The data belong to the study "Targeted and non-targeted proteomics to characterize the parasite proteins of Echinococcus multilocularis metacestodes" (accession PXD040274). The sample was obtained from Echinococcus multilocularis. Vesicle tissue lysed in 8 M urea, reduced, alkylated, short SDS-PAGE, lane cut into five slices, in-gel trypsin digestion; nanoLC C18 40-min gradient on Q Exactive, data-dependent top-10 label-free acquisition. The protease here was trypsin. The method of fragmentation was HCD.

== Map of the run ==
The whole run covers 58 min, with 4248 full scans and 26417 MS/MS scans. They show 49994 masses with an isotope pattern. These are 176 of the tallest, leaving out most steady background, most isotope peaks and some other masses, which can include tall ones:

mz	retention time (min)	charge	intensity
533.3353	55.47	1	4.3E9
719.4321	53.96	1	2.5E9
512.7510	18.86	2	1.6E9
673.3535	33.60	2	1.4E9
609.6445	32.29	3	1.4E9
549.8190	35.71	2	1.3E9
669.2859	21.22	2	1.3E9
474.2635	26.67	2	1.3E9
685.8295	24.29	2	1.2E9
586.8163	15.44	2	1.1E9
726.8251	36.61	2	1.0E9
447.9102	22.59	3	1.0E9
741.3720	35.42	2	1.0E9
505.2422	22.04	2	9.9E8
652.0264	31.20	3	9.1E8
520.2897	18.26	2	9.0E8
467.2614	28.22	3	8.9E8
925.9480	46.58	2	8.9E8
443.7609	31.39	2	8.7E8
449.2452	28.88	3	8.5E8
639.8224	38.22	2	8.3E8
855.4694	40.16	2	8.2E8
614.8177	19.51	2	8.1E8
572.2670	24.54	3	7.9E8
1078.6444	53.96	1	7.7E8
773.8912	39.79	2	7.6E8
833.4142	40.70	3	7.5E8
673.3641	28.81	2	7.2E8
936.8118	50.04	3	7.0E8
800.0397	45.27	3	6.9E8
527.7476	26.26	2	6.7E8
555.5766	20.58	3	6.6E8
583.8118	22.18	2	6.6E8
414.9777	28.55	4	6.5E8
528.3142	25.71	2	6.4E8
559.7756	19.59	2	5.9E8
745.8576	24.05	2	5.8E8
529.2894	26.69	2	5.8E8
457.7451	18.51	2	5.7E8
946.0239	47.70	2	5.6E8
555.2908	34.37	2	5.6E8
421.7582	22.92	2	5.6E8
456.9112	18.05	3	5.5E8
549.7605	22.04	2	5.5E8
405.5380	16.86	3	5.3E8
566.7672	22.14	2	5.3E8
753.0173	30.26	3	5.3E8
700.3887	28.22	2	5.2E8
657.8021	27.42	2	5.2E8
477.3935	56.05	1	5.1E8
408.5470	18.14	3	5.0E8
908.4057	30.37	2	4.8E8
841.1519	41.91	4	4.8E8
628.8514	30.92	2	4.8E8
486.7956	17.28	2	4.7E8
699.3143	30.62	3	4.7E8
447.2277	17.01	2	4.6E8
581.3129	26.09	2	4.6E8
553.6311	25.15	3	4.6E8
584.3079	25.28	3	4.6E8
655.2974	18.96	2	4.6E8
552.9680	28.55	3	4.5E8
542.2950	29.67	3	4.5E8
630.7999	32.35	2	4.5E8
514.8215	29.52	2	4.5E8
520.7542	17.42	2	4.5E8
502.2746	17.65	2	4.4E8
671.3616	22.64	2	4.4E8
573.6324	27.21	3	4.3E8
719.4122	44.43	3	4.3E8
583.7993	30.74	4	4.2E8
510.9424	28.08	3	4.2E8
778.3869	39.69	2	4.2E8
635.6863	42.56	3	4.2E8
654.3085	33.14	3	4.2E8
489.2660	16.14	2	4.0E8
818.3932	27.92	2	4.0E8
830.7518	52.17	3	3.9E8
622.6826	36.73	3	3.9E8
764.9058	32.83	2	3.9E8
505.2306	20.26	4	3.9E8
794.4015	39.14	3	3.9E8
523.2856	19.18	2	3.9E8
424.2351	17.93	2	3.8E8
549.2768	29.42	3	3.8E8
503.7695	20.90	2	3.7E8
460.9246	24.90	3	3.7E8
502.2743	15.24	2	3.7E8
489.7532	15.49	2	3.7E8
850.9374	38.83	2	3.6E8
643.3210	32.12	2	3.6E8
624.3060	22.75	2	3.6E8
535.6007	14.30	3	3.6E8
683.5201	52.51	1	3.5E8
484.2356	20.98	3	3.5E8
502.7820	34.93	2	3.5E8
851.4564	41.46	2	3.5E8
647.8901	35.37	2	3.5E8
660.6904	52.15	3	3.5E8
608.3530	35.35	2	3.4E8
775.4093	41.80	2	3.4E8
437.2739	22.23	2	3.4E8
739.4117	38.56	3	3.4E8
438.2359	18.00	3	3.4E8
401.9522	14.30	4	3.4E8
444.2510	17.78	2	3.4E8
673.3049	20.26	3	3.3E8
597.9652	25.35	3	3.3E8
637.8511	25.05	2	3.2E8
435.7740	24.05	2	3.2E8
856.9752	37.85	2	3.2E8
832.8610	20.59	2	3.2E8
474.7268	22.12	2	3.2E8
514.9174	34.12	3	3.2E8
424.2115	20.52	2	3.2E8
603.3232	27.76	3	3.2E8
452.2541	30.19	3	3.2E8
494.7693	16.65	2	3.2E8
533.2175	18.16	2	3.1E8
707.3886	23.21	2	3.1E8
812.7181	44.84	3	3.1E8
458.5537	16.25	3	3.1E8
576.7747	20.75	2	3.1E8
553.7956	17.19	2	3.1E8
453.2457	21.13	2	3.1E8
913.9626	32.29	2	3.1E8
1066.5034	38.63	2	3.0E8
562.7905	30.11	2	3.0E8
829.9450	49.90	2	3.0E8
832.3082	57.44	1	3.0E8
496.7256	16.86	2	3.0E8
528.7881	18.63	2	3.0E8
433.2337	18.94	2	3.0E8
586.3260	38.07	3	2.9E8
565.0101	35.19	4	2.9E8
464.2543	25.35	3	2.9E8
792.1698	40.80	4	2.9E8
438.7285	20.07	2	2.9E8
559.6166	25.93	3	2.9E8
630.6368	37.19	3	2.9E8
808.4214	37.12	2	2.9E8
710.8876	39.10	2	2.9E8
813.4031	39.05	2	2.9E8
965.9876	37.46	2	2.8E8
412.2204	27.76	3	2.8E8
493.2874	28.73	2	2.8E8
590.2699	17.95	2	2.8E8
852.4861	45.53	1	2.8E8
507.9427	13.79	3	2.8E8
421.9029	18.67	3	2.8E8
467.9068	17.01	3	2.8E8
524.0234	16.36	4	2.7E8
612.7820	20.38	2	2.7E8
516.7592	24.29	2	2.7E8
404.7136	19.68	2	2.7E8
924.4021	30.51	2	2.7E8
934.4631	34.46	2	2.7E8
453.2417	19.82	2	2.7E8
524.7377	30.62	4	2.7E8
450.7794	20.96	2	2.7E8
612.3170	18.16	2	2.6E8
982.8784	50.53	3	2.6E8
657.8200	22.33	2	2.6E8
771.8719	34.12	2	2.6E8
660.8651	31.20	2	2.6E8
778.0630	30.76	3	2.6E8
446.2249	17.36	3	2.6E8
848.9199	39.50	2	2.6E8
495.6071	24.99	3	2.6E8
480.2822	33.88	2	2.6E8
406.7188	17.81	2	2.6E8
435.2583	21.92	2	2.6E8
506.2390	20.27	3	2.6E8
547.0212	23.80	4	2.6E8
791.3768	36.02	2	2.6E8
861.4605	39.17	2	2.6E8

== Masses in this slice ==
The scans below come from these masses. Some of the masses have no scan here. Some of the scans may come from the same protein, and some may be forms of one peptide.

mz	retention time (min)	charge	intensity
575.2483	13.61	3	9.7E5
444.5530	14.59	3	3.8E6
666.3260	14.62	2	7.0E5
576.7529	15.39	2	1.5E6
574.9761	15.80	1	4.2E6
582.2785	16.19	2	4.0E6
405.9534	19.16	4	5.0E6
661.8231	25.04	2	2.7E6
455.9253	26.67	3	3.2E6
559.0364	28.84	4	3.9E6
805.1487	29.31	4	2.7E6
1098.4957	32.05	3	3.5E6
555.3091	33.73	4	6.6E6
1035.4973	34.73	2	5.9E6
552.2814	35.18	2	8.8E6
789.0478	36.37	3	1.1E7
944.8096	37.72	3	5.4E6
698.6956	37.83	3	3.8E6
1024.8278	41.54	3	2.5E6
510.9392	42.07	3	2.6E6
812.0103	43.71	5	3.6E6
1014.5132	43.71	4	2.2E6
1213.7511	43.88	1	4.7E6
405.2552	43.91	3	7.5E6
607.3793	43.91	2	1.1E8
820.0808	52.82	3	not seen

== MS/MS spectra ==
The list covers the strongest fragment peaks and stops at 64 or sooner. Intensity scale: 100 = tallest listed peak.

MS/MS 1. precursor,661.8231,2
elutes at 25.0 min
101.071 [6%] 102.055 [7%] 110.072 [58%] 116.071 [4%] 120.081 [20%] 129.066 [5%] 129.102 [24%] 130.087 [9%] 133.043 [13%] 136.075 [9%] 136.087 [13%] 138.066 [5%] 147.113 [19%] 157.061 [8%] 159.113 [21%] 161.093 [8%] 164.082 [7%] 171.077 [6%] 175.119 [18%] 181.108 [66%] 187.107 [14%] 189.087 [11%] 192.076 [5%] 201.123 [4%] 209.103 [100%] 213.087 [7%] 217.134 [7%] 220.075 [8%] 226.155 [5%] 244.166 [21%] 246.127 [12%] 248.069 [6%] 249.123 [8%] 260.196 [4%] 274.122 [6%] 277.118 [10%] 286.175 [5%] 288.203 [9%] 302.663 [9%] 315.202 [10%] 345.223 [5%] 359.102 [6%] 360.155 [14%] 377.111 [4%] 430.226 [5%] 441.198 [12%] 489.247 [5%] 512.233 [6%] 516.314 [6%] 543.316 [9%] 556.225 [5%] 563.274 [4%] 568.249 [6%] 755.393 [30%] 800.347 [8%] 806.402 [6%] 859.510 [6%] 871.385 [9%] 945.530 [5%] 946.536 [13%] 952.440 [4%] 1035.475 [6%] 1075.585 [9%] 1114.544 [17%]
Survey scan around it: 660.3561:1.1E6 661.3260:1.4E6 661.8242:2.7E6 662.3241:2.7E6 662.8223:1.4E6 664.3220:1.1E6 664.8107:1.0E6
Shortlist:
1. HAPFDPDLDAPK | very high, 99%
From: Solute carrier family 5 (EmuJ_000714000, A0A068Y8M1)
Labelled peaks: 110.072 is immonium H, 120.081 is immonium F, 129.102 is y1-H2O, 130.087 is y1-NH3, 147.113 is y1, 181.108 is a2, 209.103 is b2, 213.087 is internal-DP, 226.155 is y2-H2O, 244.166 is y2, 315.202 is y3, 360.155 is internal-PFD, 430.226 is y4, 441.198 is internal-DPDL, 512.233 is internal-PDLDA, 543.316 is y5, 568.249 is b5, 755.393 is y7, 1114.544 is y10

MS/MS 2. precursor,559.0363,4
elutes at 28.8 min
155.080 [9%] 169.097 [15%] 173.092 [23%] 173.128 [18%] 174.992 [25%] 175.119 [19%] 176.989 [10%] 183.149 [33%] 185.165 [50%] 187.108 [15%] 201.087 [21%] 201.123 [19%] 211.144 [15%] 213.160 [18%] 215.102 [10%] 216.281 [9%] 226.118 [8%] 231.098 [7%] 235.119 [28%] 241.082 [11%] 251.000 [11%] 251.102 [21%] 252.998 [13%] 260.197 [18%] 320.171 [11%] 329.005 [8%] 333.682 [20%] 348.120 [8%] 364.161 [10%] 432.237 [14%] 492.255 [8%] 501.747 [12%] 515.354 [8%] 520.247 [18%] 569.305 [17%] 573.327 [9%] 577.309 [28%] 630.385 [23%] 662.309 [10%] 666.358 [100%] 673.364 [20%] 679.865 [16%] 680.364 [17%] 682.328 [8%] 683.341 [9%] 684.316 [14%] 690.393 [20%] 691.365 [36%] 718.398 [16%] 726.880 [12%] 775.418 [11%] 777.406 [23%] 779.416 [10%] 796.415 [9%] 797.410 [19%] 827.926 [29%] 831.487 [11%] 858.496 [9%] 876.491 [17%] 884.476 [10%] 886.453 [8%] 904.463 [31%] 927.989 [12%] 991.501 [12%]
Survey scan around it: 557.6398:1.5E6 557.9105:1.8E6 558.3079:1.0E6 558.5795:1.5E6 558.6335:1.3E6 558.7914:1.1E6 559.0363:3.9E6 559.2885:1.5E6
Shortlist:
1. VDYSLTTAPHRPTPGIYMGR selected as M+1 | very high, 99%
From: Transformer 2 protein beta (EmuJ_000925900, A0A068YE57)
Labelled peaks: 175.119 is y1, 187.108 is a2, 215.102 is b2, 320.171 is y5²⁺, 691.365 is y12²⁺, 726.880 is y13²⁺, 777.406 is y14²⁺, 797.410 is b15²⁺, 827.926 is y15²⁺, 884.476 is y16²⁺, 927.989 is y17²⁺, 991.501 is y9

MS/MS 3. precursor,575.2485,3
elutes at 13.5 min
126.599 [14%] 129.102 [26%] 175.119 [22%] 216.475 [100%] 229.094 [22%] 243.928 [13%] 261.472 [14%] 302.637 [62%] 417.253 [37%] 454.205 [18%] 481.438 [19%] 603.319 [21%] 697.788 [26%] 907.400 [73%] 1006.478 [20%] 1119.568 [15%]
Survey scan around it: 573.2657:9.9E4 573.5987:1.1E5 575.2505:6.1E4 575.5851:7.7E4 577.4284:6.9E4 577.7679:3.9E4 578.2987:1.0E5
Shortlist:
1. GGNTGDSEVGSC(+57.02)ADGGKR | high, 90%
From: Cationic amino acid transporter (EmuJ_000914100, A0A068YGP3)
Labelled peaks: 175.119 is y1, 229.094 is b3, 417.253 is y4, 454.205 is y9²⁺, 603.319 is y6, 907.400 is y9, 1006.478 is y10

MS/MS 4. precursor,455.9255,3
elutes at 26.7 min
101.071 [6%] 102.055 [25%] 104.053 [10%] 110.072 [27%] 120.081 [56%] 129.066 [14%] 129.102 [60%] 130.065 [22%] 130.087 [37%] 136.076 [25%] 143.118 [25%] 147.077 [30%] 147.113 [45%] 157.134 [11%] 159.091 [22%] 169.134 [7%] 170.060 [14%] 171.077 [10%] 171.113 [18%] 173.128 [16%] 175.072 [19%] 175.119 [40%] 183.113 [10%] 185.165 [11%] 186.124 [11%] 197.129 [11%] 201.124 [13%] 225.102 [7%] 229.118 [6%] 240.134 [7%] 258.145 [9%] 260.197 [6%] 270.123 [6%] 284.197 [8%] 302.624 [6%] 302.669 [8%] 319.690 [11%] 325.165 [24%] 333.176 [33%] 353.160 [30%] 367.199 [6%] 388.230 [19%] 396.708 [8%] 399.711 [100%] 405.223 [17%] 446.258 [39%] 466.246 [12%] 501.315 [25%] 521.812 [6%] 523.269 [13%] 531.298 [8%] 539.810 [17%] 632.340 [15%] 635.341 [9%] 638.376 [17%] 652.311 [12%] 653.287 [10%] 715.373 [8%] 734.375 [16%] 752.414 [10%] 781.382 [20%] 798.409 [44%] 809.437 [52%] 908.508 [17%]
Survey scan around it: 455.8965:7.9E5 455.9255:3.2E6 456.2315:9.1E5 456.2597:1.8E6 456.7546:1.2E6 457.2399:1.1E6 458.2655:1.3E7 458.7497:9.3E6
Shortlist:
1. SSLGLVGNHINVR | very high, 99%
From: alpha-1,2-Mannosidase (EmuJ_000774050, A0A068YD76)
Labelled peaks: 110.072 is immonium H, 147.077 is a2, 175.072 is b2, 175.119 is y1, 240.134 is internal-SLG-H2O, 258.145 is internal-SLG, 284.197 is internal-LGL, 319.690 is y5²⁺, 388.230 is y3, 396.708 is y7-NH3²⁺, 405.223 is y7²⁺, 501.315 is y4, 531.298 is y10-NH3²⁺, 539.810 is y10²⁺, 638.376 is y5, 752.414 is y6, 809.437 is y7, 908.508 is y8

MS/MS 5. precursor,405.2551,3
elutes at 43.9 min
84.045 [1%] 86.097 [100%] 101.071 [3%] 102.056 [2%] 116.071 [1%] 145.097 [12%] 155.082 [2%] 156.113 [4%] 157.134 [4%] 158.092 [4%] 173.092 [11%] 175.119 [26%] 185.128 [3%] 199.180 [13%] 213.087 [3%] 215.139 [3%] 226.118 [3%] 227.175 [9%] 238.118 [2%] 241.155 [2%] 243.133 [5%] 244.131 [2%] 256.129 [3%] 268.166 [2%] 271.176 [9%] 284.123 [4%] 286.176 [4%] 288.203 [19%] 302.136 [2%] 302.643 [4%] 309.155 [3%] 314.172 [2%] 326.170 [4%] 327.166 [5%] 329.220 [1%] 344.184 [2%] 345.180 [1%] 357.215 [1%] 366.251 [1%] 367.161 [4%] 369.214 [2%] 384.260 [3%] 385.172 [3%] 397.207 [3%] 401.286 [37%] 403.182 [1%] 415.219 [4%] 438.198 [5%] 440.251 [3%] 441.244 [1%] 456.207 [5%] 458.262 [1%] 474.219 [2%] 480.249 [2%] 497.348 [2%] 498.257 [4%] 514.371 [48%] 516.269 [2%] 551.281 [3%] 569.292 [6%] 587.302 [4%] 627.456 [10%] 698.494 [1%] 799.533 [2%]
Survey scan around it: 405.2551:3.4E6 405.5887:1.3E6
Shortlist:
1. TAIETAILLLR | very high, 99%
From: T-complex protein 1 subunit gamma (EmuJ_000872100, A0A068YCU0)
Labelled peaks: 84.045 is immonium E-H2O, 86.097 is immonium L/I, 102.056 is immonium E, 145.097 is a2, 155.082 is b2-H2O, 157.134 is internal-AI-CO, 158.092 is y1-NH3, 173.092 is b2, 175.119 is y1, 185.128 is internal-AI, 199.180 is internal-IL-CO, 215.139 is internal-IE-CO, 227.175 is internal-IL, 243.133 is internal-IE, 268.166 is b3-H2O, 271.176 is y2-NH3, 284.123 is internal-ETA-H2O, 286.176 is b3, 288.203 is y2, 302.136 is internal-ETA, 314.172 is internal-AIE, 326.170 is internal-IET-H2O, 344.184 is internal-IET, 384.260 is y3-NH3, 397.207 is b4-H2O, 401.286 is y3, 415.219 is b4, 497.348 is y4-NH3, 498.257 is b5-H2O, 514.371 is y4, 516.269 is b5, 569.292 is b6-H2O, 587.302 is b6, 627.456 is y5, 698.494 is y6, 799.533 is y7

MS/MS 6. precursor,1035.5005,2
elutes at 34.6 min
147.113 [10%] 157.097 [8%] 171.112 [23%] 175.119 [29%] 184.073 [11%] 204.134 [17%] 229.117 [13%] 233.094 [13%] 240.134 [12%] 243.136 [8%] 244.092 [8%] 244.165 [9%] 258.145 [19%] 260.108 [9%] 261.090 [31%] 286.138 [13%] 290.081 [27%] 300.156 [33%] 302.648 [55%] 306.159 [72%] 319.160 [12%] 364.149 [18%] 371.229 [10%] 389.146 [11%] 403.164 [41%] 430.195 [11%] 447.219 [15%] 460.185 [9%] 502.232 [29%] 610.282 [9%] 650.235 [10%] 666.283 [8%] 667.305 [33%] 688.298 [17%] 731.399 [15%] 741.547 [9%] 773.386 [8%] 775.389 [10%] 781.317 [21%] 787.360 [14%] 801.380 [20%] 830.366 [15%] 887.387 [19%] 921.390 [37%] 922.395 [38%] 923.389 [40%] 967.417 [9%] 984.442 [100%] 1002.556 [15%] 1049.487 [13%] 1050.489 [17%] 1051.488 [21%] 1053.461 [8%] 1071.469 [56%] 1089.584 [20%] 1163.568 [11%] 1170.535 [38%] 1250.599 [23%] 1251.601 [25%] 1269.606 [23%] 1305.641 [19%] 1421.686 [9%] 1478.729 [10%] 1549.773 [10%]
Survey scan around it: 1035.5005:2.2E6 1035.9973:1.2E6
Shortlist:
1. LGEVC(+57.02)ELVVSPGYGYQDGK | very high, 99%
From: peptidylprolyl isomerase (EmuJ_001186200, A0A068XYL6)
Labelled peaks: 147.113 is y1, 171.112 is b2, 204.134 is y2, 286.138 is internal-GEV, 300.156 is b3, 319.160 is y3, 389.146 is internal-EVC(+57.02), 403.164 is internal-C(+57.02)EL, 430.195 is y4-NH3, 447.219 is y4, 502.232 is internal-VC(+57.02)EL, 610.282 is y5, 666.283 is internal-PGYGYQ, 667.305 is y6, 688.298 is b6, 773.386 is a7, 801.380 is b7, 830.366 is y7, 887.387 is y8, 967.417 is y9-NH3, 984.442 is y9, 1053.461 is y10-H2O, 1071.469 is y10, 1170.535 is y11, 1251.601 is y12-H2O, 1269.606 is y12

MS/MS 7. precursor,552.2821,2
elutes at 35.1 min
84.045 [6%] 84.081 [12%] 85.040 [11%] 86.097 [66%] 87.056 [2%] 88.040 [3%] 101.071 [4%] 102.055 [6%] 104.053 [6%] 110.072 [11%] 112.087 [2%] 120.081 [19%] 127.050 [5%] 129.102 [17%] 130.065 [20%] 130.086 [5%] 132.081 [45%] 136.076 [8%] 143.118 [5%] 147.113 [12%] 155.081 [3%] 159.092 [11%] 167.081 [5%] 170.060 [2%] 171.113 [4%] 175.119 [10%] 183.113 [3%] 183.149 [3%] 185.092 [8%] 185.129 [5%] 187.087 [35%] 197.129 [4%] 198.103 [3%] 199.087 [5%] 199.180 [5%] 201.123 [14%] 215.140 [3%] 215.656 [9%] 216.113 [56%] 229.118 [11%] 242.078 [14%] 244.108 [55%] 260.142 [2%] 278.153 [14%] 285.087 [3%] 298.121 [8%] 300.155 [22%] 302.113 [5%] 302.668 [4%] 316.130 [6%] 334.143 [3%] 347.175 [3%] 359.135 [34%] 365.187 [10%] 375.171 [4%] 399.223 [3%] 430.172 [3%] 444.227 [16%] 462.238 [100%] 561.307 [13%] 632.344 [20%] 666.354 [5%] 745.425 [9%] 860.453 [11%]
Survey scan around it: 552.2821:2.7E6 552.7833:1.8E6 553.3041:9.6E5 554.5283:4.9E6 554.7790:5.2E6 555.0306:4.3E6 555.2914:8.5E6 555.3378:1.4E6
Shortlist:
1. GWDIAVPSMK | very high, 99%
From: peptidylprolyl isomerase (EmuJ_001186200, A0A068XYL6)
Labelled peaks: 84.081 is immonium K-NH3, 86.097 is immonium L/I, 88.040 is immonium D, 104.053 is immonium M, 129.102 is y1-H2O, 130.086 is y1-NH3, 143.118 is internal-AV-CO, 147.113 is y1, 159.092 is immonium W, 167.081 is internal-PS-H2O, 171.113 is internal-AV, 185.092 is internal-PS, 185.129 is internal-IA, 197.129 is internal-VP, 201.123 is internal-DI-CO, 216.113 is a2, 229.118 is internal-DI, 244.108 is b2, 260.142 is y2-H2O, 278.153 is y2, 298.121 is internal-PSM-H2O, 300.155 is internal-DIA, 302.113 is internal-WD, 316.130 is internal-PSM, 347.175 is y3-H2O, 359.135 is b3, 365.187 is y3, 399.223 is internal-DIAV, 444.227 is y4-H2O, 462.238 is y4, 561.307 is y5, 632.344 is y6, 745.425 is y7, 860.453 is y8

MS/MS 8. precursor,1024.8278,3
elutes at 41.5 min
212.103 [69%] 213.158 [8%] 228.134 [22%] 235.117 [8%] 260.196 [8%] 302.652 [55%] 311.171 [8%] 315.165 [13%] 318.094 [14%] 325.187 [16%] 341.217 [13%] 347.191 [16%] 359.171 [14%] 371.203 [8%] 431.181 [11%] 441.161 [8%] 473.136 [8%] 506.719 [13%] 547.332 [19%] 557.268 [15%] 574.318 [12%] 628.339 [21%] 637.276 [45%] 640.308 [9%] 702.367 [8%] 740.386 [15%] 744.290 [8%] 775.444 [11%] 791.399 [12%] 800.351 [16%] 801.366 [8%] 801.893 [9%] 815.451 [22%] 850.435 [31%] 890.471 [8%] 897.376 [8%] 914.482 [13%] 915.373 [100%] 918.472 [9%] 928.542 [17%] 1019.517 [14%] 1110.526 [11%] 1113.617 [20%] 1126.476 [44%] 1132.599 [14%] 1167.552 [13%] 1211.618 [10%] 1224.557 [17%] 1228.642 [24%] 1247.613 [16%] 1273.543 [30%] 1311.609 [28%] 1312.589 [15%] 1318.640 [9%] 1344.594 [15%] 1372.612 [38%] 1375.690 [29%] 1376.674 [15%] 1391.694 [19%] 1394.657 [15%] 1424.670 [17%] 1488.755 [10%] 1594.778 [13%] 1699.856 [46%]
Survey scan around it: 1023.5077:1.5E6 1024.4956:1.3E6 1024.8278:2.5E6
Shortlist:
1. RVDADNEDPNFVPNLGADLEDIDRPFK selected as M+1 | very high, 99%
From: Ubiquitin-like domain-containing CTD phosphatase 1 (EmuJ_000742700, A0A068YC44)
Labelled peaks: 212.103 is internal-PN, 228.134 is internal-NL, 311.171 is internal-VPN, 325.187 is internal-PNL, 359.171 is internal-PNF, 371.203 is b3, 506.719 is b9²⁺, 547.332 is y4, 557.268 is b5, 637.276 is b11²⁺, 775.444 is y6, 800.351 is b7, 850.435 is y15²⁺, 890.471 is y7, 897.376 is b8-H2O, 915.373 is b8, 1019.517 is y8, 1126.476 is b10, 1132.599 is y9, 1247.613 is y10, 1273.543 is b11, 1372.612 is b12, 1375.690 is y12, 1488.755 is y13, 1699.856 is y15

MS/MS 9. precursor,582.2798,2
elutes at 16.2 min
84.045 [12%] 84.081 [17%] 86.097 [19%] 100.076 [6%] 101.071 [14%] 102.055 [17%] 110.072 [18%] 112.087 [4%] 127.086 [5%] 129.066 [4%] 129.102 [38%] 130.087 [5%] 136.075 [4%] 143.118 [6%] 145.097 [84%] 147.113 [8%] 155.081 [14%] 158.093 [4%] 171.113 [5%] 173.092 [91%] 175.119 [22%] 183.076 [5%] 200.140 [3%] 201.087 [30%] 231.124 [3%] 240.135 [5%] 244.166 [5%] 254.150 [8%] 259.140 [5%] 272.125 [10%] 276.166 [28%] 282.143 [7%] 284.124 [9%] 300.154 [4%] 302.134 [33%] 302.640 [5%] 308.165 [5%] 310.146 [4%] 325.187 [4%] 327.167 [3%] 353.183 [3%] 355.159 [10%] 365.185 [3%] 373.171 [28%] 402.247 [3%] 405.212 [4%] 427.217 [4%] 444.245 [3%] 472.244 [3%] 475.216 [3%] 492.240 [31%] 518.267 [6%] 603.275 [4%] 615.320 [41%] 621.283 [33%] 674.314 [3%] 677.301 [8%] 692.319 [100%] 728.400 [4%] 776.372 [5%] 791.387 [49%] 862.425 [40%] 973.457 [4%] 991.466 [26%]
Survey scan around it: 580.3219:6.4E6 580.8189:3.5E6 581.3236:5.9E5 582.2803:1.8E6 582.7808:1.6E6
Shortlist:
1. TAEAVAESETR | very high, 99%
From: Zinc finger protein 91 (EmuJ_001187100, A0A068Y1G2)
Labelled peaks: 84.045 is immonium E-H2O, 102.055 is immonium E, 112.087 is immonium R-NH3, 143.118 is internal-AV-CO, 145.097 is a2, 155.081 is b2-H2O, 158.093 is y1-NH3, 171.113 is internal-AV, 173.092 is b2, 175.119 is y1, 183.076 is internal-AE-H2O, 201.087 is internal-AE, 259.140 is y2-NH3, 272.125 is internal-AEA, 276.166 is y2, 282.143 is internal-EAV-H2O, 284.124 is b3-H2O, 300.154 is internal-EAV, 302.134 is b3, 355.159 is b4-H2O, 373.171 is b4, 405.212 is y3, 444.245 is a5, 472.244 is b5, 475.216 is y4-NH3, 492.240 is y4, 603.275 is y5-H2O, 621.283 is y5, 674.314 is y6-H2O, 692.319 is y6, 791.387 is y7, 862.425 is y8, 973.457 is y9-H2O, 991.466 is y9

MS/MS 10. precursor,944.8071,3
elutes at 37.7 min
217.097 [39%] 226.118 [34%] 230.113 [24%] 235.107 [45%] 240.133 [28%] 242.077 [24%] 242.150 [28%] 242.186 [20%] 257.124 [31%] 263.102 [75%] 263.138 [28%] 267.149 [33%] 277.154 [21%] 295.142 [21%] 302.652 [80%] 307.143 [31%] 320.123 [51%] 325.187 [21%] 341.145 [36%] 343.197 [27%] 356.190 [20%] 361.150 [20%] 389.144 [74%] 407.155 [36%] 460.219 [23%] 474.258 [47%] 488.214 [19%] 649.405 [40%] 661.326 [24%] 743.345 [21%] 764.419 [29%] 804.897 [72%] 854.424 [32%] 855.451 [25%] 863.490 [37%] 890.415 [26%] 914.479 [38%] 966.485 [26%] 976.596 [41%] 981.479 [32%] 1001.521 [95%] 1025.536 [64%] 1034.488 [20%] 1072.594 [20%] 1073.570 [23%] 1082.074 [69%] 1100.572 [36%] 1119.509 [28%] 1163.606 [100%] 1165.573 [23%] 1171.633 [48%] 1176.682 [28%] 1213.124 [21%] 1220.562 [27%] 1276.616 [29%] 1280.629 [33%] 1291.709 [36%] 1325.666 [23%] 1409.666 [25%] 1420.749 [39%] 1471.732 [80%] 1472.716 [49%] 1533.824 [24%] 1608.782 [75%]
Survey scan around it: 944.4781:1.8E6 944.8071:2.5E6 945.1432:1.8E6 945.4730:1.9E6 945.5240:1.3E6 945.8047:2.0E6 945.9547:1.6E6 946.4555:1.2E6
Shortlist:
1. FDGSVYLTQLVHGNEAVSPRPGSLC(+57.02)K selected as M+1 | very high, 99%
From: peptidylprolyl isomerase (EmuJ_001186200, A0A068XYL6)
Labelled peaks: 230.113 is internal-TQ, 235.107 is a2, 242.150 is internal-QL, 263.102 is b2, 263.138 is internal-VY, 277.154 is internal-YL, 307.143 is y2, 320.123 is b3, 325.187 is internal-LTQ-H2O, 343.197 is internal-LTQ, 361.150 is internal-SLC(+57.02), 389.144 is b4-H2O, 407.155 is b4, 488.214 is b5-H2O, 661.326 is y6, 804.897 is y15²⁺, 854.424 is y16²⁺, 914.479 is y8, 966.485 is y18-NH3²⁺, 1001.521 is y9, 1025.536 is y19²⁺, 1073.570 is y20-NH3²⁺, 1082.074 is y20²⁺, 1100.572 is y10, 1163.606 is y21²⁺, 1171.633 is y11, 1213.124 is y22²⁺, 1471.732 is y14, 1608.782 is y15

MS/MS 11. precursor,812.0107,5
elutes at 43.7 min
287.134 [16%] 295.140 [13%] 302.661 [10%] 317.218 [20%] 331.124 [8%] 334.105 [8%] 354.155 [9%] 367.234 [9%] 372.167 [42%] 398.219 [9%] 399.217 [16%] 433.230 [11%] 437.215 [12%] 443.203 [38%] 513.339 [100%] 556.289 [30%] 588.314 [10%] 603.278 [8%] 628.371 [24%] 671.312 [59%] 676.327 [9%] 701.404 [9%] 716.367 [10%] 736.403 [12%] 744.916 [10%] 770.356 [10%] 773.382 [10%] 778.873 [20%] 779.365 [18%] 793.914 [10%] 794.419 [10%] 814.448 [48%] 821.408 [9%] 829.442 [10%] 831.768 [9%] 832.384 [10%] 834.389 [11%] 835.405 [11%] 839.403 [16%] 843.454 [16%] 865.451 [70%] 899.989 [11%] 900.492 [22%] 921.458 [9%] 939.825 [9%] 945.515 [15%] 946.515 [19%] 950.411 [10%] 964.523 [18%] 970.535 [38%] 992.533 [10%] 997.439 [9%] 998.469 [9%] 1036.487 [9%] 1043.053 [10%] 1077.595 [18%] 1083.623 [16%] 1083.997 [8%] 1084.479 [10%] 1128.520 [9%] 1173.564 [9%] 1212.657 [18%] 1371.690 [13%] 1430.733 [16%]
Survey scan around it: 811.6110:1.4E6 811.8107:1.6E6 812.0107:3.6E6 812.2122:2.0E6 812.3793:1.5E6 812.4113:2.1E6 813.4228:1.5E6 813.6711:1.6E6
Shortlist:
1. AYHAIDPAKNWTMGINGETGQLVDMKELGVWDPVAVK selected as M+2 | moderate, 80%
2. AYHAIDPAKNWTMGIN(+0.98)GETGQLVDMKELGVWDPVAVK selected as M+1 | very low, 15%
A deamidated peptide is hard to tell from a heavier isotope of the unmodified one.
From: T-complex protein 1 subunit gamma (EmuJ_000872100, A0A068YCU0)
Labelled peaks, assuming the first: 287.134 is internal-TGQ, 317.218 is y3, 354.155 is b3-H2O, 367.234 is internal-PVAV, 372.167 is b3, 399.217 is y7-NH3²⁺, 437.215 is internal-HAID, 443.203 is b4, 513.339 is y5, 556.289 is b5, 628.371 is y6, 671.312 is b6, 676.327 is b12-NH3²⁺, 736.403 is y13²⁺, 770.356 is b14-NH3²⁺, 778.873 is b14²⁺, 793.914 is y14²⁺, 794.419 is y14²⁺ iso1, 814.448 is y7, 835.405 is b15²⁺, 839.403 is b8, 843.454 is y15²⁺, 899.989 is y16²⁺, 900.492 is y16²⁺ iso1, 970.535 is y9, 992.533 is y18²⁺, 1043.053 is y19²⁺, 1083.623 is y10, 1128.520 is b21²⁺, 1212.657 is y11

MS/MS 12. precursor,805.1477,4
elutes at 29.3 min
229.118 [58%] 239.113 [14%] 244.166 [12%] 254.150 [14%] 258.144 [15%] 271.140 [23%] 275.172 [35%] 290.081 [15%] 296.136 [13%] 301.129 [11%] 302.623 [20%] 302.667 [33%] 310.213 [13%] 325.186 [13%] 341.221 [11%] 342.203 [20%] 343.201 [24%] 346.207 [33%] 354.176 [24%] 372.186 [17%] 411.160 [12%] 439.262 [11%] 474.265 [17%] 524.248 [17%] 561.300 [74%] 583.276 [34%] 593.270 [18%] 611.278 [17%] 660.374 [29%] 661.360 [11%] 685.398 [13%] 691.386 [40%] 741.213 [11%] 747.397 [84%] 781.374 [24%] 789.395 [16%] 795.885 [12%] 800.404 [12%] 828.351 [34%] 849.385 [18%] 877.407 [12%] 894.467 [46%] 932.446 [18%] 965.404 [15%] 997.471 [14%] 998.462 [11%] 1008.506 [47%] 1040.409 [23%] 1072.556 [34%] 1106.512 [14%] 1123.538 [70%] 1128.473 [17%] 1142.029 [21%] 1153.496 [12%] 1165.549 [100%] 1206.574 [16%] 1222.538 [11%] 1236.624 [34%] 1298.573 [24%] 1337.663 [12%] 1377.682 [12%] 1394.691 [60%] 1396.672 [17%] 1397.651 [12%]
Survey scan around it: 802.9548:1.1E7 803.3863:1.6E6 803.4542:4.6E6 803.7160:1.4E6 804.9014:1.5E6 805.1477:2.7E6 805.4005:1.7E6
Shortlist:
1. GHTDISPVKGETVVVHYVGIYHGGDEHGEK selected as M+1 | high, 90%
From: peptidylprolyl isomerase (EmuJ_001186200, A0A068XYL6)
Labelled peaks: 258.144 is y2-H2O, 296.136 is b3, 411.160 is b4, 524.248 is b5, 593.270 is b6-H2O, 611.278 is b6, 789.395 is b8-H2O, 800.404 is precursor-H2O⁴⁺, 828.351 is y8, 849.385 is y15²⁺, 965.404 is y9, 1128.473 is y10, 1298.573 is y12, 1394.691 is y26-H2O²⁺, 1397.651 is y13

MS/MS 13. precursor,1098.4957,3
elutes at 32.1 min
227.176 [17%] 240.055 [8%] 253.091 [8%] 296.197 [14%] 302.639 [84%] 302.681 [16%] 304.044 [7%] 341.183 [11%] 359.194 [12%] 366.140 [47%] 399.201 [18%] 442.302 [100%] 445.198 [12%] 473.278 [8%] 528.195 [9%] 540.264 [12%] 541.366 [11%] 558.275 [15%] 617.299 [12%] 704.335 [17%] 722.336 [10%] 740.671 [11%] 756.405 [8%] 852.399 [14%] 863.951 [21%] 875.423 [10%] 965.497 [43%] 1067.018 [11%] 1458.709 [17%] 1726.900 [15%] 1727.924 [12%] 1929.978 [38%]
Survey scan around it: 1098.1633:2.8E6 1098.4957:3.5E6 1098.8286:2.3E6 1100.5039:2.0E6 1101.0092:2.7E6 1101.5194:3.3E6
Shortlist: unassigned

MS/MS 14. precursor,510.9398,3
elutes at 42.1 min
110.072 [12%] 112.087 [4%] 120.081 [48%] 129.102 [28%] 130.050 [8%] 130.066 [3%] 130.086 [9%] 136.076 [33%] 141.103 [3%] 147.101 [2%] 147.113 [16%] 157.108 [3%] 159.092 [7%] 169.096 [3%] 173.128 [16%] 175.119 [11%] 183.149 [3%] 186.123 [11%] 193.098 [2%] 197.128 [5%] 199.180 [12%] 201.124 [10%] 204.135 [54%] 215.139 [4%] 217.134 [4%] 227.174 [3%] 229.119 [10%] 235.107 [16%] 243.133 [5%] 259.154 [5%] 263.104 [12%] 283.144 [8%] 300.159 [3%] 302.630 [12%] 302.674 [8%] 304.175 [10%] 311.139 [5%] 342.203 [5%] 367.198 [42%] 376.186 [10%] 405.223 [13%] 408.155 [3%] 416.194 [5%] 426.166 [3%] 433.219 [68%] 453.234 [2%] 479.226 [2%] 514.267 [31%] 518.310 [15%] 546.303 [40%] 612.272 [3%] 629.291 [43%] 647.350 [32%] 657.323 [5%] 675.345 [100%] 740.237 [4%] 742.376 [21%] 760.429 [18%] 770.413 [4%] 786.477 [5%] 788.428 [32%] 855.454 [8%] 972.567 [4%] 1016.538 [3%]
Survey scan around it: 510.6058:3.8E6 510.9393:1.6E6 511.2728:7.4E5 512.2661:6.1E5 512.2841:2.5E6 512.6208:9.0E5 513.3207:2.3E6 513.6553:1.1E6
Shortlist:
1. RFEIELLDFYGK selected as M+1 | very high, 99%
From: peptidylprolyl isomerase (EmuJ_001186200, A0A068XYL6)
Labelled peaks: 112.087 is immonium R-NH3, 120.081 is immonium F, 129.102 is y1-H2O, 130.086 is y1-NH3, 136.076 is immonium Y, 147.113 is y1, 186.123 is y2-H2O, 199.180 is internal-LL-CO, 201.124 is internal-LD-CO, 204.135 is y2, 215.139 is internal-EI-CO, 227.174 is internal-LL, 229.119 is internal-LD, 235.107 is internal-DF-CO, 243.133 is internal-EI, 263.104 is internal-DF, 283.144 is internal-FY-CO, 304.175 is b2, 311.139 is internal-FY, 342.203 is internal-LLD, 367.198 is y3, 376.186 is internal-LDF, 405.223 is a3, 416.194 is b3-NH3, 426.166 is internal-DFY, 433.219 is b3, 514.267 is y4, 518.310 is a4, 546.303 is b4, 612.272 is y5-NH3, 629.291 is y5, 647.350 is a5, 675.345 is b5, 742.376 is y6, 760.429 is a6, 770.413 is b6-H2O, 788.428 is b6, 855.454 is y7, 1016.538 is b8

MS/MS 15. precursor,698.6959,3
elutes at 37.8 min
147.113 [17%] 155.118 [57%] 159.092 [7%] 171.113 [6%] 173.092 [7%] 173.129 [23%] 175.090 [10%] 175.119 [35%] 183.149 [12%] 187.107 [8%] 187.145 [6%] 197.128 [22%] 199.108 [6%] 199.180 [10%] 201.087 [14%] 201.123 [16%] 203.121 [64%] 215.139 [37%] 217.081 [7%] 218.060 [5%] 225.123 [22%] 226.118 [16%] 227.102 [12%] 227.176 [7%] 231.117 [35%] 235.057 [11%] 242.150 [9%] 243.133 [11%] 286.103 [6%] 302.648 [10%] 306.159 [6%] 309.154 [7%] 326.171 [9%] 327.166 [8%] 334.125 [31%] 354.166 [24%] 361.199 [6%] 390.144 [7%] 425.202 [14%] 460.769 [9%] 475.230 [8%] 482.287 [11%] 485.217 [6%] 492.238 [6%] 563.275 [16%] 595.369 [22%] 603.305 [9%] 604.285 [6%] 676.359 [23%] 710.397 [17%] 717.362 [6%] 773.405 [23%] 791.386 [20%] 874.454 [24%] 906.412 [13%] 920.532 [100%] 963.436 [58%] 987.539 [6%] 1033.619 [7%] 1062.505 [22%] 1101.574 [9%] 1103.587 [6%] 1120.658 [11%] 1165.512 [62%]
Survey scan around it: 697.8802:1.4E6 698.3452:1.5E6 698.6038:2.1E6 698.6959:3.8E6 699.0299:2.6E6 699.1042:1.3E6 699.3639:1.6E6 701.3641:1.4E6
Shortlist:
1. ELEAVSSEESLPIDLGLHR | high, 90%
From: alpha-1,2-Mannosidase (EmuJ_000774050, A0A068YD76)
Labelled peaks: 175.119 is y1, 215.139 is a2, 225.123 is b2-H2O, 243.133 is b2, 326.171 is internal-PID, 354.166 is b3-H2O, 425.202 is b4-H2O, 460.769 is y8²⁺, 482.287 is y4, 595.369 is y5, 710.397 is y6, 920.532 is y8, 1033.619 is y9, 1120.658 is y10

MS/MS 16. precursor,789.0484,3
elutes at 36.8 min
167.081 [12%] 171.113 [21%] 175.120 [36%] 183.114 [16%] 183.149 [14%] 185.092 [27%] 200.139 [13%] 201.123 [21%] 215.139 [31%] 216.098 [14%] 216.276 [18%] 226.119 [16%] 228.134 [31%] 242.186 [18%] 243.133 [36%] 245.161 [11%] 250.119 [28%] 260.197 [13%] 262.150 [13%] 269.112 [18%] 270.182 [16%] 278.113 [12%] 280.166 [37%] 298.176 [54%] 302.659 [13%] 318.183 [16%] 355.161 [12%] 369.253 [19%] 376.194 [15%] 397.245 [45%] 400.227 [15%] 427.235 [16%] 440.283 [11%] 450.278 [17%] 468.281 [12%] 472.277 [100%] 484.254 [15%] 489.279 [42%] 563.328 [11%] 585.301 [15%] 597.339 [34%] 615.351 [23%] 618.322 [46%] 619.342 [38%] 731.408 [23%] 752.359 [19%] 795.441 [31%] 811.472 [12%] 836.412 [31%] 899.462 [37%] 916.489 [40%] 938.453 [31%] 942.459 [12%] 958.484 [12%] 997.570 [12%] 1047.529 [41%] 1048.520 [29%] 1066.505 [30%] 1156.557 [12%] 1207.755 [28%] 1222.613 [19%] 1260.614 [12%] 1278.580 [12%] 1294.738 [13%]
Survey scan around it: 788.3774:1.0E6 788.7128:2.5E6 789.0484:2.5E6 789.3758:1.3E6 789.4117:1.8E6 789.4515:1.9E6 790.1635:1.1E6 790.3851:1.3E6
Shortlist:
1. LKSPQEC(+57.02)LEAC(+57.02)MQGLELNSR selected as M+2 | very high, 99%
From: peptidylprolyl isomerase (EmuJ_001186200, A0A068XYL6)
Labelled peaks: 175.120 is y1, 242.186 is b2, 262.150 is y2, 355.161 is internal-PQE, 376.194 is y3, 489.279 is y4, 618.322 is y5, 731.408 is y6, 752.359 is y13-NH3²⁺, 899.462 is y8-NH3, 916.489 is y8, 1047.529 is y9, 1156.557 is b10, 1278.580 is y11

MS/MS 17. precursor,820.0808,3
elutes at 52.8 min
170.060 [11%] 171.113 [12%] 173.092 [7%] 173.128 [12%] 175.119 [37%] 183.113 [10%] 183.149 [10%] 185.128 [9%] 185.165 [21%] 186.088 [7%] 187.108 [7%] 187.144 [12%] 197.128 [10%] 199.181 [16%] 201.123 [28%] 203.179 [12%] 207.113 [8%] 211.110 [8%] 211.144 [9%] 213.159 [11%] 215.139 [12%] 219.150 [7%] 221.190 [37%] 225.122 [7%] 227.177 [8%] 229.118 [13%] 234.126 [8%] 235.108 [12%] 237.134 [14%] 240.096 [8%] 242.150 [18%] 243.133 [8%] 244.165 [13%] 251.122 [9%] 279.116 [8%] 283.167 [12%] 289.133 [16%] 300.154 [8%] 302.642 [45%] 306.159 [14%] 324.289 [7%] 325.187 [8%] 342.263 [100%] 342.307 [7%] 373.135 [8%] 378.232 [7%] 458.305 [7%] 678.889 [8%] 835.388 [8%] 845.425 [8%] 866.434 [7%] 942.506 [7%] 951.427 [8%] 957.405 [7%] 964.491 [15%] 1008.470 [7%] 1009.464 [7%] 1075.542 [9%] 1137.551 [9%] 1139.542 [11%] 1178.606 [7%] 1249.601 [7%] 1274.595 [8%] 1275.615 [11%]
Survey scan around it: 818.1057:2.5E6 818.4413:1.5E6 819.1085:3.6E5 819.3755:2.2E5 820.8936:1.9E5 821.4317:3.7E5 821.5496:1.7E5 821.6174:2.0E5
Shortlist:
1. LVDFIITFMEEIDKELSEMR | low, 60%
2. VTDANKEEYLSLMVNWRFSR | very low, 10%
3. anything else | very low, 30%
Another sequence also explains some of the peaks.
From: Actin-related protein 2/3 complex subunit 4 (EmuJ_000204800, A0A087W0Q6), if the peptide is right
Labelled peaks, assuming the first: 175.119 is y1, 185.165 is a2, 213.159 is b2, 289.133 is y2-NH3, 306.159 is y2, 1249.601 is y10

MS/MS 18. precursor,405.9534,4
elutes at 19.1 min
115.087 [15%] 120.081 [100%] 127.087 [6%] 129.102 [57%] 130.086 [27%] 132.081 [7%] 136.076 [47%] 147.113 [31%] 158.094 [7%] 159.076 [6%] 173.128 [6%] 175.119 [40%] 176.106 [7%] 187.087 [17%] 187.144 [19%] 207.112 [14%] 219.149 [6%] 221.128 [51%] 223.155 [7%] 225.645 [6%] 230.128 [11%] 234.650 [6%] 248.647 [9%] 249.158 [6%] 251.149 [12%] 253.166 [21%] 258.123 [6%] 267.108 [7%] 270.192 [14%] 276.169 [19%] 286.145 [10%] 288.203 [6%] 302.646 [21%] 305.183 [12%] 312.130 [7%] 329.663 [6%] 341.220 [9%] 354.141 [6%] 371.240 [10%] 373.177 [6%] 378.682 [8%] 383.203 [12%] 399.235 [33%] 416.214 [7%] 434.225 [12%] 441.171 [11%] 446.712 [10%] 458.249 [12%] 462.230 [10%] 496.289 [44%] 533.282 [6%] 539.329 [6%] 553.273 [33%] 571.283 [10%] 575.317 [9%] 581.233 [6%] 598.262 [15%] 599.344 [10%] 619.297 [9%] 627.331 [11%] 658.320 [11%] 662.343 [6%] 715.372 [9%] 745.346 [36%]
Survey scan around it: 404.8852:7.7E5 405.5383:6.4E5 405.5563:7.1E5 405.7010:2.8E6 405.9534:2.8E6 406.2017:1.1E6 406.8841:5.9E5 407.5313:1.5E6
Shortlist:
1. IREPMTFSSHESAK selected as M+1 | very high, 99%
From: peptidylprolyl isomerase (EmuJ_001186200, A0A068XYL6)
Labelled peaks: 120.081 is immonium F, 127.087 is b2-NH3²⁺, 129.102 is y1-H2O, 130.086 is y1-NH3, 147.113 is y1, 159.076 is internal-SA, 248.647 is b4²⁺, 253.166 is b2-NH3, 267.108 is internal-HE, 270.192 is b2, 286.145 is y5²⁺, 305.183 is y3, 312.130 is internal-SSH, 329.663 is y6²⁺, 354.141 is internal-SHE, 371.240 is a3, 373.177 is y7²⁺, 383.203 is internal-REP, 399.235 is b3, 416.214 is y4-H2O, 434.225 is y4, 441.171 is internal-SSHE, 446.712 is y8²⁺, 496.289 is b4, 553.273 is y5-H2O, 571.283 is y5, 627.331 is b5, 658.320 is y6, 745.346 is y7

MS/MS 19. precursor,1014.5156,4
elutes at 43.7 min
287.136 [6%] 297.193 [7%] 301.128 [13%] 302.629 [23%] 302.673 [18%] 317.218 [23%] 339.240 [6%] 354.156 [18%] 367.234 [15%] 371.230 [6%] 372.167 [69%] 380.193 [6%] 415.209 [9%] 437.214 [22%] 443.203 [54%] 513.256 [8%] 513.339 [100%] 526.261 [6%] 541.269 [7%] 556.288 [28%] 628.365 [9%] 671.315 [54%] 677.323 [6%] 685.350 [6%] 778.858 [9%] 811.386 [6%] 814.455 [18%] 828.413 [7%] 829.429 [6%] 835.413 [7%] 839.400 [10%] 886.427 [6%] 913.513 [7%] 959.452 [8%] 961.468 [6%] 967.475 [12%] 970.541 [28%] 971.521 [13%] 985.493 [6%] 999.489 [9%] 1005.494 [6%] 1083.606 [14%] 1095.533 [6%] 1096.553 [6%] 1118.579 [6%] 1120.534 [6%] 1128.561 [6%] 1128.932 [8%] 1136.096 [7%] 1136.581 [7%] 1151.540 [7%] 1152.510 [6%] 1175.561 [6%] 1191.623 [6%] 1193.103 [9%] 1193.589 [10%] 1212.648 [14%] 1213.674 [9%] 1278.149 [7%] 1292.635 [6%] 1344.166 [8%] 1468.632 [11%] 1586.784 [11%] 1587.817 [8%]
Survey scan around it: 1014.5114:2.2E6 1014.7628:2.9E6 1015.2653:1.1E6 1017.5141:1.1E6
Shortlist:
1. AYHAIDPAKNWTMGINGETGQLVDMKELGVWDPVAVK selected as M+1 | high, 85%
2. AYHAIDPAKNWTMGIN(+0.98)GETGQLVDMKELGVWDPVAVK | very low, 10%
A deamidated peptide is hard to tell from a heavier isotope of the unmodified one.
From: T-complex protein 1 subunit gamma (EmuJ_000872100, A0A068YCU0)
Labelled peaks, assuming the first: 287.136 is internal-TGQ, 297.193 is internal-PAK, 301.128 is internal-YH, 317.218 is y3, 354.156 is b3-H2O, 367.234 is internal-PVAV, 371.230 is internal-KEL, 372.167 is b3, 415.209 is a4, 437.214 is internal-HAID, 443.203 is b4, 513.339 is y5, 541.269 is b10²⁺, 556.288 is b5, 628.365 is y6, 671.315 is b6, 778.858 is b14²⁺, 814.455 is y7, 835.413 is b15²⁺, 839.400 is b8, 913.513 is y8, 970.541 is y9, 1083.606 is y10, 1128.561 is y31³⁺, 1136.096 is y21²⁺, 1193.103 is y22²⁺, 1212.648 is y11, 1278.149 is y24²⁺

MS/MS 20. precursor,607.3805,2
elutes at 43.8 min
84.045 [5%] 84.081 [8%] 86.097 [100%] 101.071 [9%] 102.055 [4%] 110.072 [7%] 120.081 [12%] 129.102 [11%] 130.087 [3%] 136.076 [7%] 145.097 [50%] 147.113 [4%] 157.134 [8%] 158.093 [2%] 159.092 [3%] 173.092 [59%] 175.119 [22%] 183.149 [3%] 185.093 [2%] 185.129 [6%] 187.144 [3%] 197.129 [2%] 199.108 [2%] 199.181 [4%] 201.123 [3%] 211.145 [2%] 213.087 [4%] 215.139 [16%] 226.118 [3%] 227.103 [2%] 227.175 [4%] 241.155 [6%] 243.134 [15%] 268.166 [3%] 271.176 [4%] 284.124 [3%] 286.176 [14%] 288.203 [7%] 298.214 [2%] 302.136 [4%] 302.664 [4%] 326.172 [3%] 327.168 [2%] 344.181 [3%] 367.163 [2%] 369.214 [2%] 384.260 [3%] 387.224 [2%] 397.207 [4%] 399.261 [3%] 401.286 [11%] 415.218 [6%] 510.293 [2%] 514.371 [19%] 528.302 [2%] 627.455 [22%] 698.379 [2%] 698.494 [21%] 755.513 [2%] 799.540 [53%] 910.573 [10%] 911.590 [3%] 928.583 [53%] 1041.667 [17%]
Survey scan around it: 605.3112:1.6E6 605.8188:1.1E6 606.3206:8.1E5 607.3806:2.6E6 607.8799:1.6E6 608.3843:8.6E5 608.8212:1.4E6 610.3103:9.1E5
Same neutral mass as scan 5, in a different charge state and at about the same time. Recurring here: scan 5's b4, y1, y2, y3, y4, y5, y6 and y7.
Shortlist:
1. TAIETAILLLR | very high, 99%
From: T-complex protein 1 subunit gamma (EmuJ_000872100, A0A068YCU0)
Labelled peaks: 84.045 is immonium E-H2O, 86.097 is immonium L/I, 102.055 is immonium E, 145.097 is a2, 157.134 is internal-AI-CO, 158.093 is y1-NH3, 173.092 is b2, 175.119 is y1, 185.129 is internal-AI, 199.181 is internal-IL-CO, 215.139 is internal-IE-CO, 227.175 is internal-IL, 243.134 is internal-IE, 268.166 is b3-H2O, 271.176 is y2-NH3, 284.124 is internal-ETA-H2O, 286.176 is b3, 288.203 is y2, 298.214 is internal-AIL, 302.136 is internal-ETA, 326.172 is internal-IET-H2O, 344.181 is internal-IET, 384.260 is y3-NH3, 387.224 is a4, 397.207 is b4-H2O, 399.261 is internal-TAIL, 401.286 is y3, 415.218 is b4, 514.371 is y4, 627.455 is y5, 698.494 is y6, 799.540 is y7, 910.573 is y8-H2O, 928.583 is y8, 1041.667 is y9

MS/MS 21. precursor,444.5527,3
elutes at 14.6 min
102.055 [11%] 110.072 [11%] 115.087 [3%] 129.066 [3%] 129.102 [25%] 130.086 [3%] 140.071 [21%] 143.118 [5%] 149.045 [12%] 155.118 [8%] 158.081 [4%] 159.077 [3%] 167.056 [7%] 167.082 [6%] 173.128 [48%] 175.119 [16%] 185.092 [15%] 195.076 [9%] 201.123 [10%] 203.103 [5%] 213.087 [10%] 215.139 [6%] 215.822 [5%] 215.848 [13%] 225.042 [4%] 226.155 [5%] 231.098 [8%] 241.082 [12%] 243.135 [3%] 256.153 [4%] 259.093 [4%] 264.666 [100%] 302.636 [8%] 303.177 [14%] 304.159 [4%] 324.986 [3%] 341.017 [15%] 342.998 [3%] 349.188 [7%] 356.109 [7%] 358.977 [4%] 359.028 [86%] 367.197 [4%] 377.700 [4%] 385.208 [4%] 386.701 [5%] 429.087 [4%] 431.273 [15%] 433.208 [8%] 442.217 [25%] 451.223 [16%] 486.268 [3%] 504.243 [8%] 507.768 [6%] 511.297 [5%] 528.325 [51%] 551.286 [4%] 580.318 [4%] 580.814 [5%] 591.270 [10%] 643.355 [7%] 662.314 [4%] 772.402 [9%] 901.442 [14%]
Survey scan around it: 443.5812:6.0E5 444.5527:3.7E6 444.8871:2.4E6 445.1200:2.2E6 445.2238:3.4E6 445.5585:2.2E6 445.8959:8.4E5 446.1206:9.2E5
Shortlist:
1. ETSIEEDPKQR | very high, 99%
From: Solute carrier family 5 (EmuJ_000714000, A0A068Y8M1)
Labelled peaks: 102.055 is a1, 173.128 is internal-SI-CO, 175.119 is y1, 201.123 is internal-SI, 203.103 is a2, 213.087 is b2-H2O, 215.139 is internal-IE-CO, 226.155 is internal-PK, 231.098 is b2, 241.082 is internal-EE-H2O, 243.135 is internal-IE, 256.153 is y4-NH3²⁺, 259.093 is internal-EE, 264.666 is y4²⁺, 303.177 is y2, 377.700 is y6-H2O²⁺, 386.701 is y6²⁺, 431.273 is y3, 442.217 is y7-H2O²⁺, 451.223 is y7²⁺, 507.768 is y8²⁺, 511.297 is y4-NH3, 528.325 is y4, 551.286 is y9²⁺, 643.355 is y5, 772.402 is y6, 901.442 is y7
Further peaks fit a co-eluting peptide: LKEETAASAEER/3 at m/z 445.22, with 304.159 is y2, 433.208 is y3, 504.243 is y4, 591.270 is y5, 662.314 is y6

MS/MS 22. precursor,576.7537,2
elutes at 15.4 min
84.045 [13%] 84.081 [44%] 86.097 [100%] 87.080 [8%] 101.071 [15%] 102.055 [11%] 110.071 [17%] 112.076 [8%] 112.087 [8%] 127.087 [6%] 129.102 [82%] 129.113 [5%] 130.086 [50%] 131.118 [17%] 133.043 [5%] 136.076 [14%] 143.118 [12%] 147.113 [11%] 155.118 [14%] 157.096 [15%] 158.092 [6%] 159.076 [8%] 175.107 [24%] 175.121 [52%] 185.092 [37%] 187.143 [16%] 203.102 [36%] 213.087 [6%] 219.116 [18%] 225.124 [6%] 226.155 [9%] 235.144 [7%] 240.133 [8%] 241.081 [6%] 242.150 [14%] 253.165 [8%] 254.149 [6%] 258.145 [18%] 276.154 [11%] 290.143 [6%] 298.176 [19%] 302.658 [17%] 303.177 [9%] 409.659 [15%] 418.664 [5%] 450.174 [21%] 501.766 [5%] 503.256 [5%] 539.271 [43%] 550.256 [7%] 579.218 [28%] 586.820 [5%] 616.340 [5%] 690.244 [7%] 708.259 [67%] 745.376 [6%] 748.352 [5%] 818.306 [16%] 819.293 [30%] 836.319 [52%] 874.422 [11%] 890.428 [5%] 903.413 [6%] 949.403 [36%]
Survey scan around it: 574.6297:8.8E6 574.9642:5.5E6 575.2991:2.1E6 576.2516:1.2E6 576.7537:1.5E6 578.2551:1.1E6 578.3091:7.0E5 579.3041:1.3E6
Shortlist:
1. TTLQEEC(+57.02)DR selected as M+1 | very high, 99%
From: Zinc finger protein 91 (EmuJ_001187100, A0A068Y1G2)
Labelled peaks: 84.045 is immonium E-H2O, 86.097 is immonium L/I, 101.071 is immonium Q, 102.055 is immonium E, 112.087 is immonium R-NH3, 129.113 is immonium R, 133.043 is immonium C(cam), 158.092 is y1-NH3, 175.107 is a2, 175.121 is y1, 185.092 is b2-H2O, 203.102 is b2, 242.150 is internal-LQ, 290.143 is y2, 298.176 is b3-H2O, 409.659 is y6-H2O²⁺, 418.664 is y6²⁺, 450.174 is y3, 579.218 is y4, 690.244 is y5-H2O, 708.259 is y5, 818.306 is y6-H2O, 819.293 is y6-NH3, 836.319 is y6, 949.403 is y7

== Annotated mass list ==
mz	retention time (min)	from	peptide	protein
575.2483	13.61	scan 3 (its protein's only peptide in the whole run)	GGNTGDSEVGSC(+57.02)ADGGKR	Cationic amino acid transporter (A0A068YGP3) (rests on one peptide)
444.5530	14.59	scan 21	ETSIEEDPKQR	Solute carrier family 5 (A0A068Y8M1)
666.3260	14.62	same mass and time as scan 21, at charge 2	ETSIEEDPKQR	Solute carrier family 5 (A0A068Y8M1)
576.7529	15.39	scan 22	TTLQEEC(+57.02)DR selected as M+1	Zinc finger protein 91 (A0A068Y1G2)
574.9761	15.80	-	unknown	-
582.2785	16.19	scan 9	TAEAVAESETR	Zinc finger protein 91 (A0A068Y1G2)
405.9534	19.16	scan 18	IREPMTFSSHESAK selected as M+1	peptidylprolyl isomerase (A0A068XYL6)
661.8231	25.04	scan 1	HAPFDPDLDAPK	Solute carrier family 5 (A0A068Y8M1)
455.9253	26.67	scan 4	SSLGLVGNHINVR	alpha-1,2-Mannosidase (A0A068YD76)
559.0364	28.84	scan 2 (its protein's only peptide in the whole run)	VDYSLTTAPHRPTPGIYMGR selected as M+1	Transformer 2 protein beta (A0A068YE57) (rests on one peptide)
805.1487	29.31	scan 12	GHTDISPVKGETVVVHYVGIYHGGDEHGEK selected as M+1	peptidylprolyl isomerase (A0A068XYL6)
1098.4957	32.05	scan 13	unknown	-
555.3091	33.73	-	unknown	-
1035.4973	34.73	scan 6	LGEVC(+57.02)ELVVSPGYGYQDGK	peptidylprolyl isomerase (A0A068XYL6)
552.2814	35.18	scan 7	GWDIAVPSMK	peptidylprolyl isomerase (A0A068XYL6)
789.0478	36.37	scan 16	LKSPQEC(+57.02)LEAC(+57.02)MQGLELNSR selected as M+2	peptidylprolyl isomerase (A0A068XYL6)
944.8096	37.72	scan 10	FDGSVYLTQLVHGNEAVSPRPGSLC(+57.02)K selected as M+1	peptidylprolyl isomerase (A0A068XYL6)
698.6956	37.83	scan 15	ELEAVSSEESLPIDLGLHR	alpha-1,2-Mannosidase (A0A068YD76)
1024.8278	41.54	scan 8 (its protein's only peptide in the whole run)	RVDADNEDPNFVPNLGADLEDIDRPFK selected as M+1	Ubiquitin-like domain-containing CTD phosphatase 1 (A0A068YC44) (rests on one peptide)
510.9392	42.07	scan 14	RFEIELLDFYGK selected as M+1	peptidylprolyl isomerase (A0A068XYL6)
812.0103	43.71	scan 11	AYHAIDPAKNWTMGINGETGQLVDMKELGVWDPVAVK selected as M+2 (uncertain)	T-complex protein 1 subunit gamma (A0A068YCU0)
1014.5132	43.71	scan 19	AYHAIDPAKNWTMGINGETGQLVDMKELGVWDPVAVK selected as M+1	T-complex protein 1 subunit gamma (A0A068YCU0)
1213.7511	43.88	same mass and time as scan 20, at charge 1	TAIETAILLLR	T-complex protein 1 subunit gamma (A0A068YCU0)
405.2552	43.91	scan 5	TAIETAILLLR	T-complex protein 1 subunit gamma (A0A068YCU0)
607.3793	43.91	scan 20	TAIETAILLLR	T-complex protein 1 subunit gamma (A0A068YCU0)
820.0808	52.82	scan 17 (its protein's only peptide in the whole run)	LVDFIITFMEEIDKELSEMR (uncertain)	Actin-related protein 2/3 complex subunit 4 (A0A087W0Q6), if the peptide is right (rests on one peptide)

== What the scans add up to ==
- Scans 1 and 21: 2 peptides of Solute carrier family 5 (EmuJ_000714000, A0A068Y8M1). These scans cover residues 584-595 and 657-667 of its 689 residues.
- Scans 4 and 15: 2 peptides of alpha-1,2-Mannosidase (EmuJ_000774050, A0A068YD76). These scans cover residues 225-237 and 492-510 of its 625 residues.
- Scans 5, 11, 19 and 20: 2 peptides of T-complex protein 1 subunit gamma (EmuJ_000872100, A0A068YCU0). These scans cover residues 469-505 and 511-521 of its 539 residues.
- Scans 6, 7, 10, 12, 14, 16 and 18: 7 peptides of peptidylprolyl isomerase (EmuJ_001186200, A0A068XYL6). These scans cover residues 29-58, 81-109, 112-123, 129-154, 204-217 and 316-335 of its 434 residues.
- Scans 9 and 22: 2 peptides of Zinc finger protein 91 (EmuJ_001187100, A0A068Y1G2). These scans cover residues 427-435 and 447-457 of its 860 residues.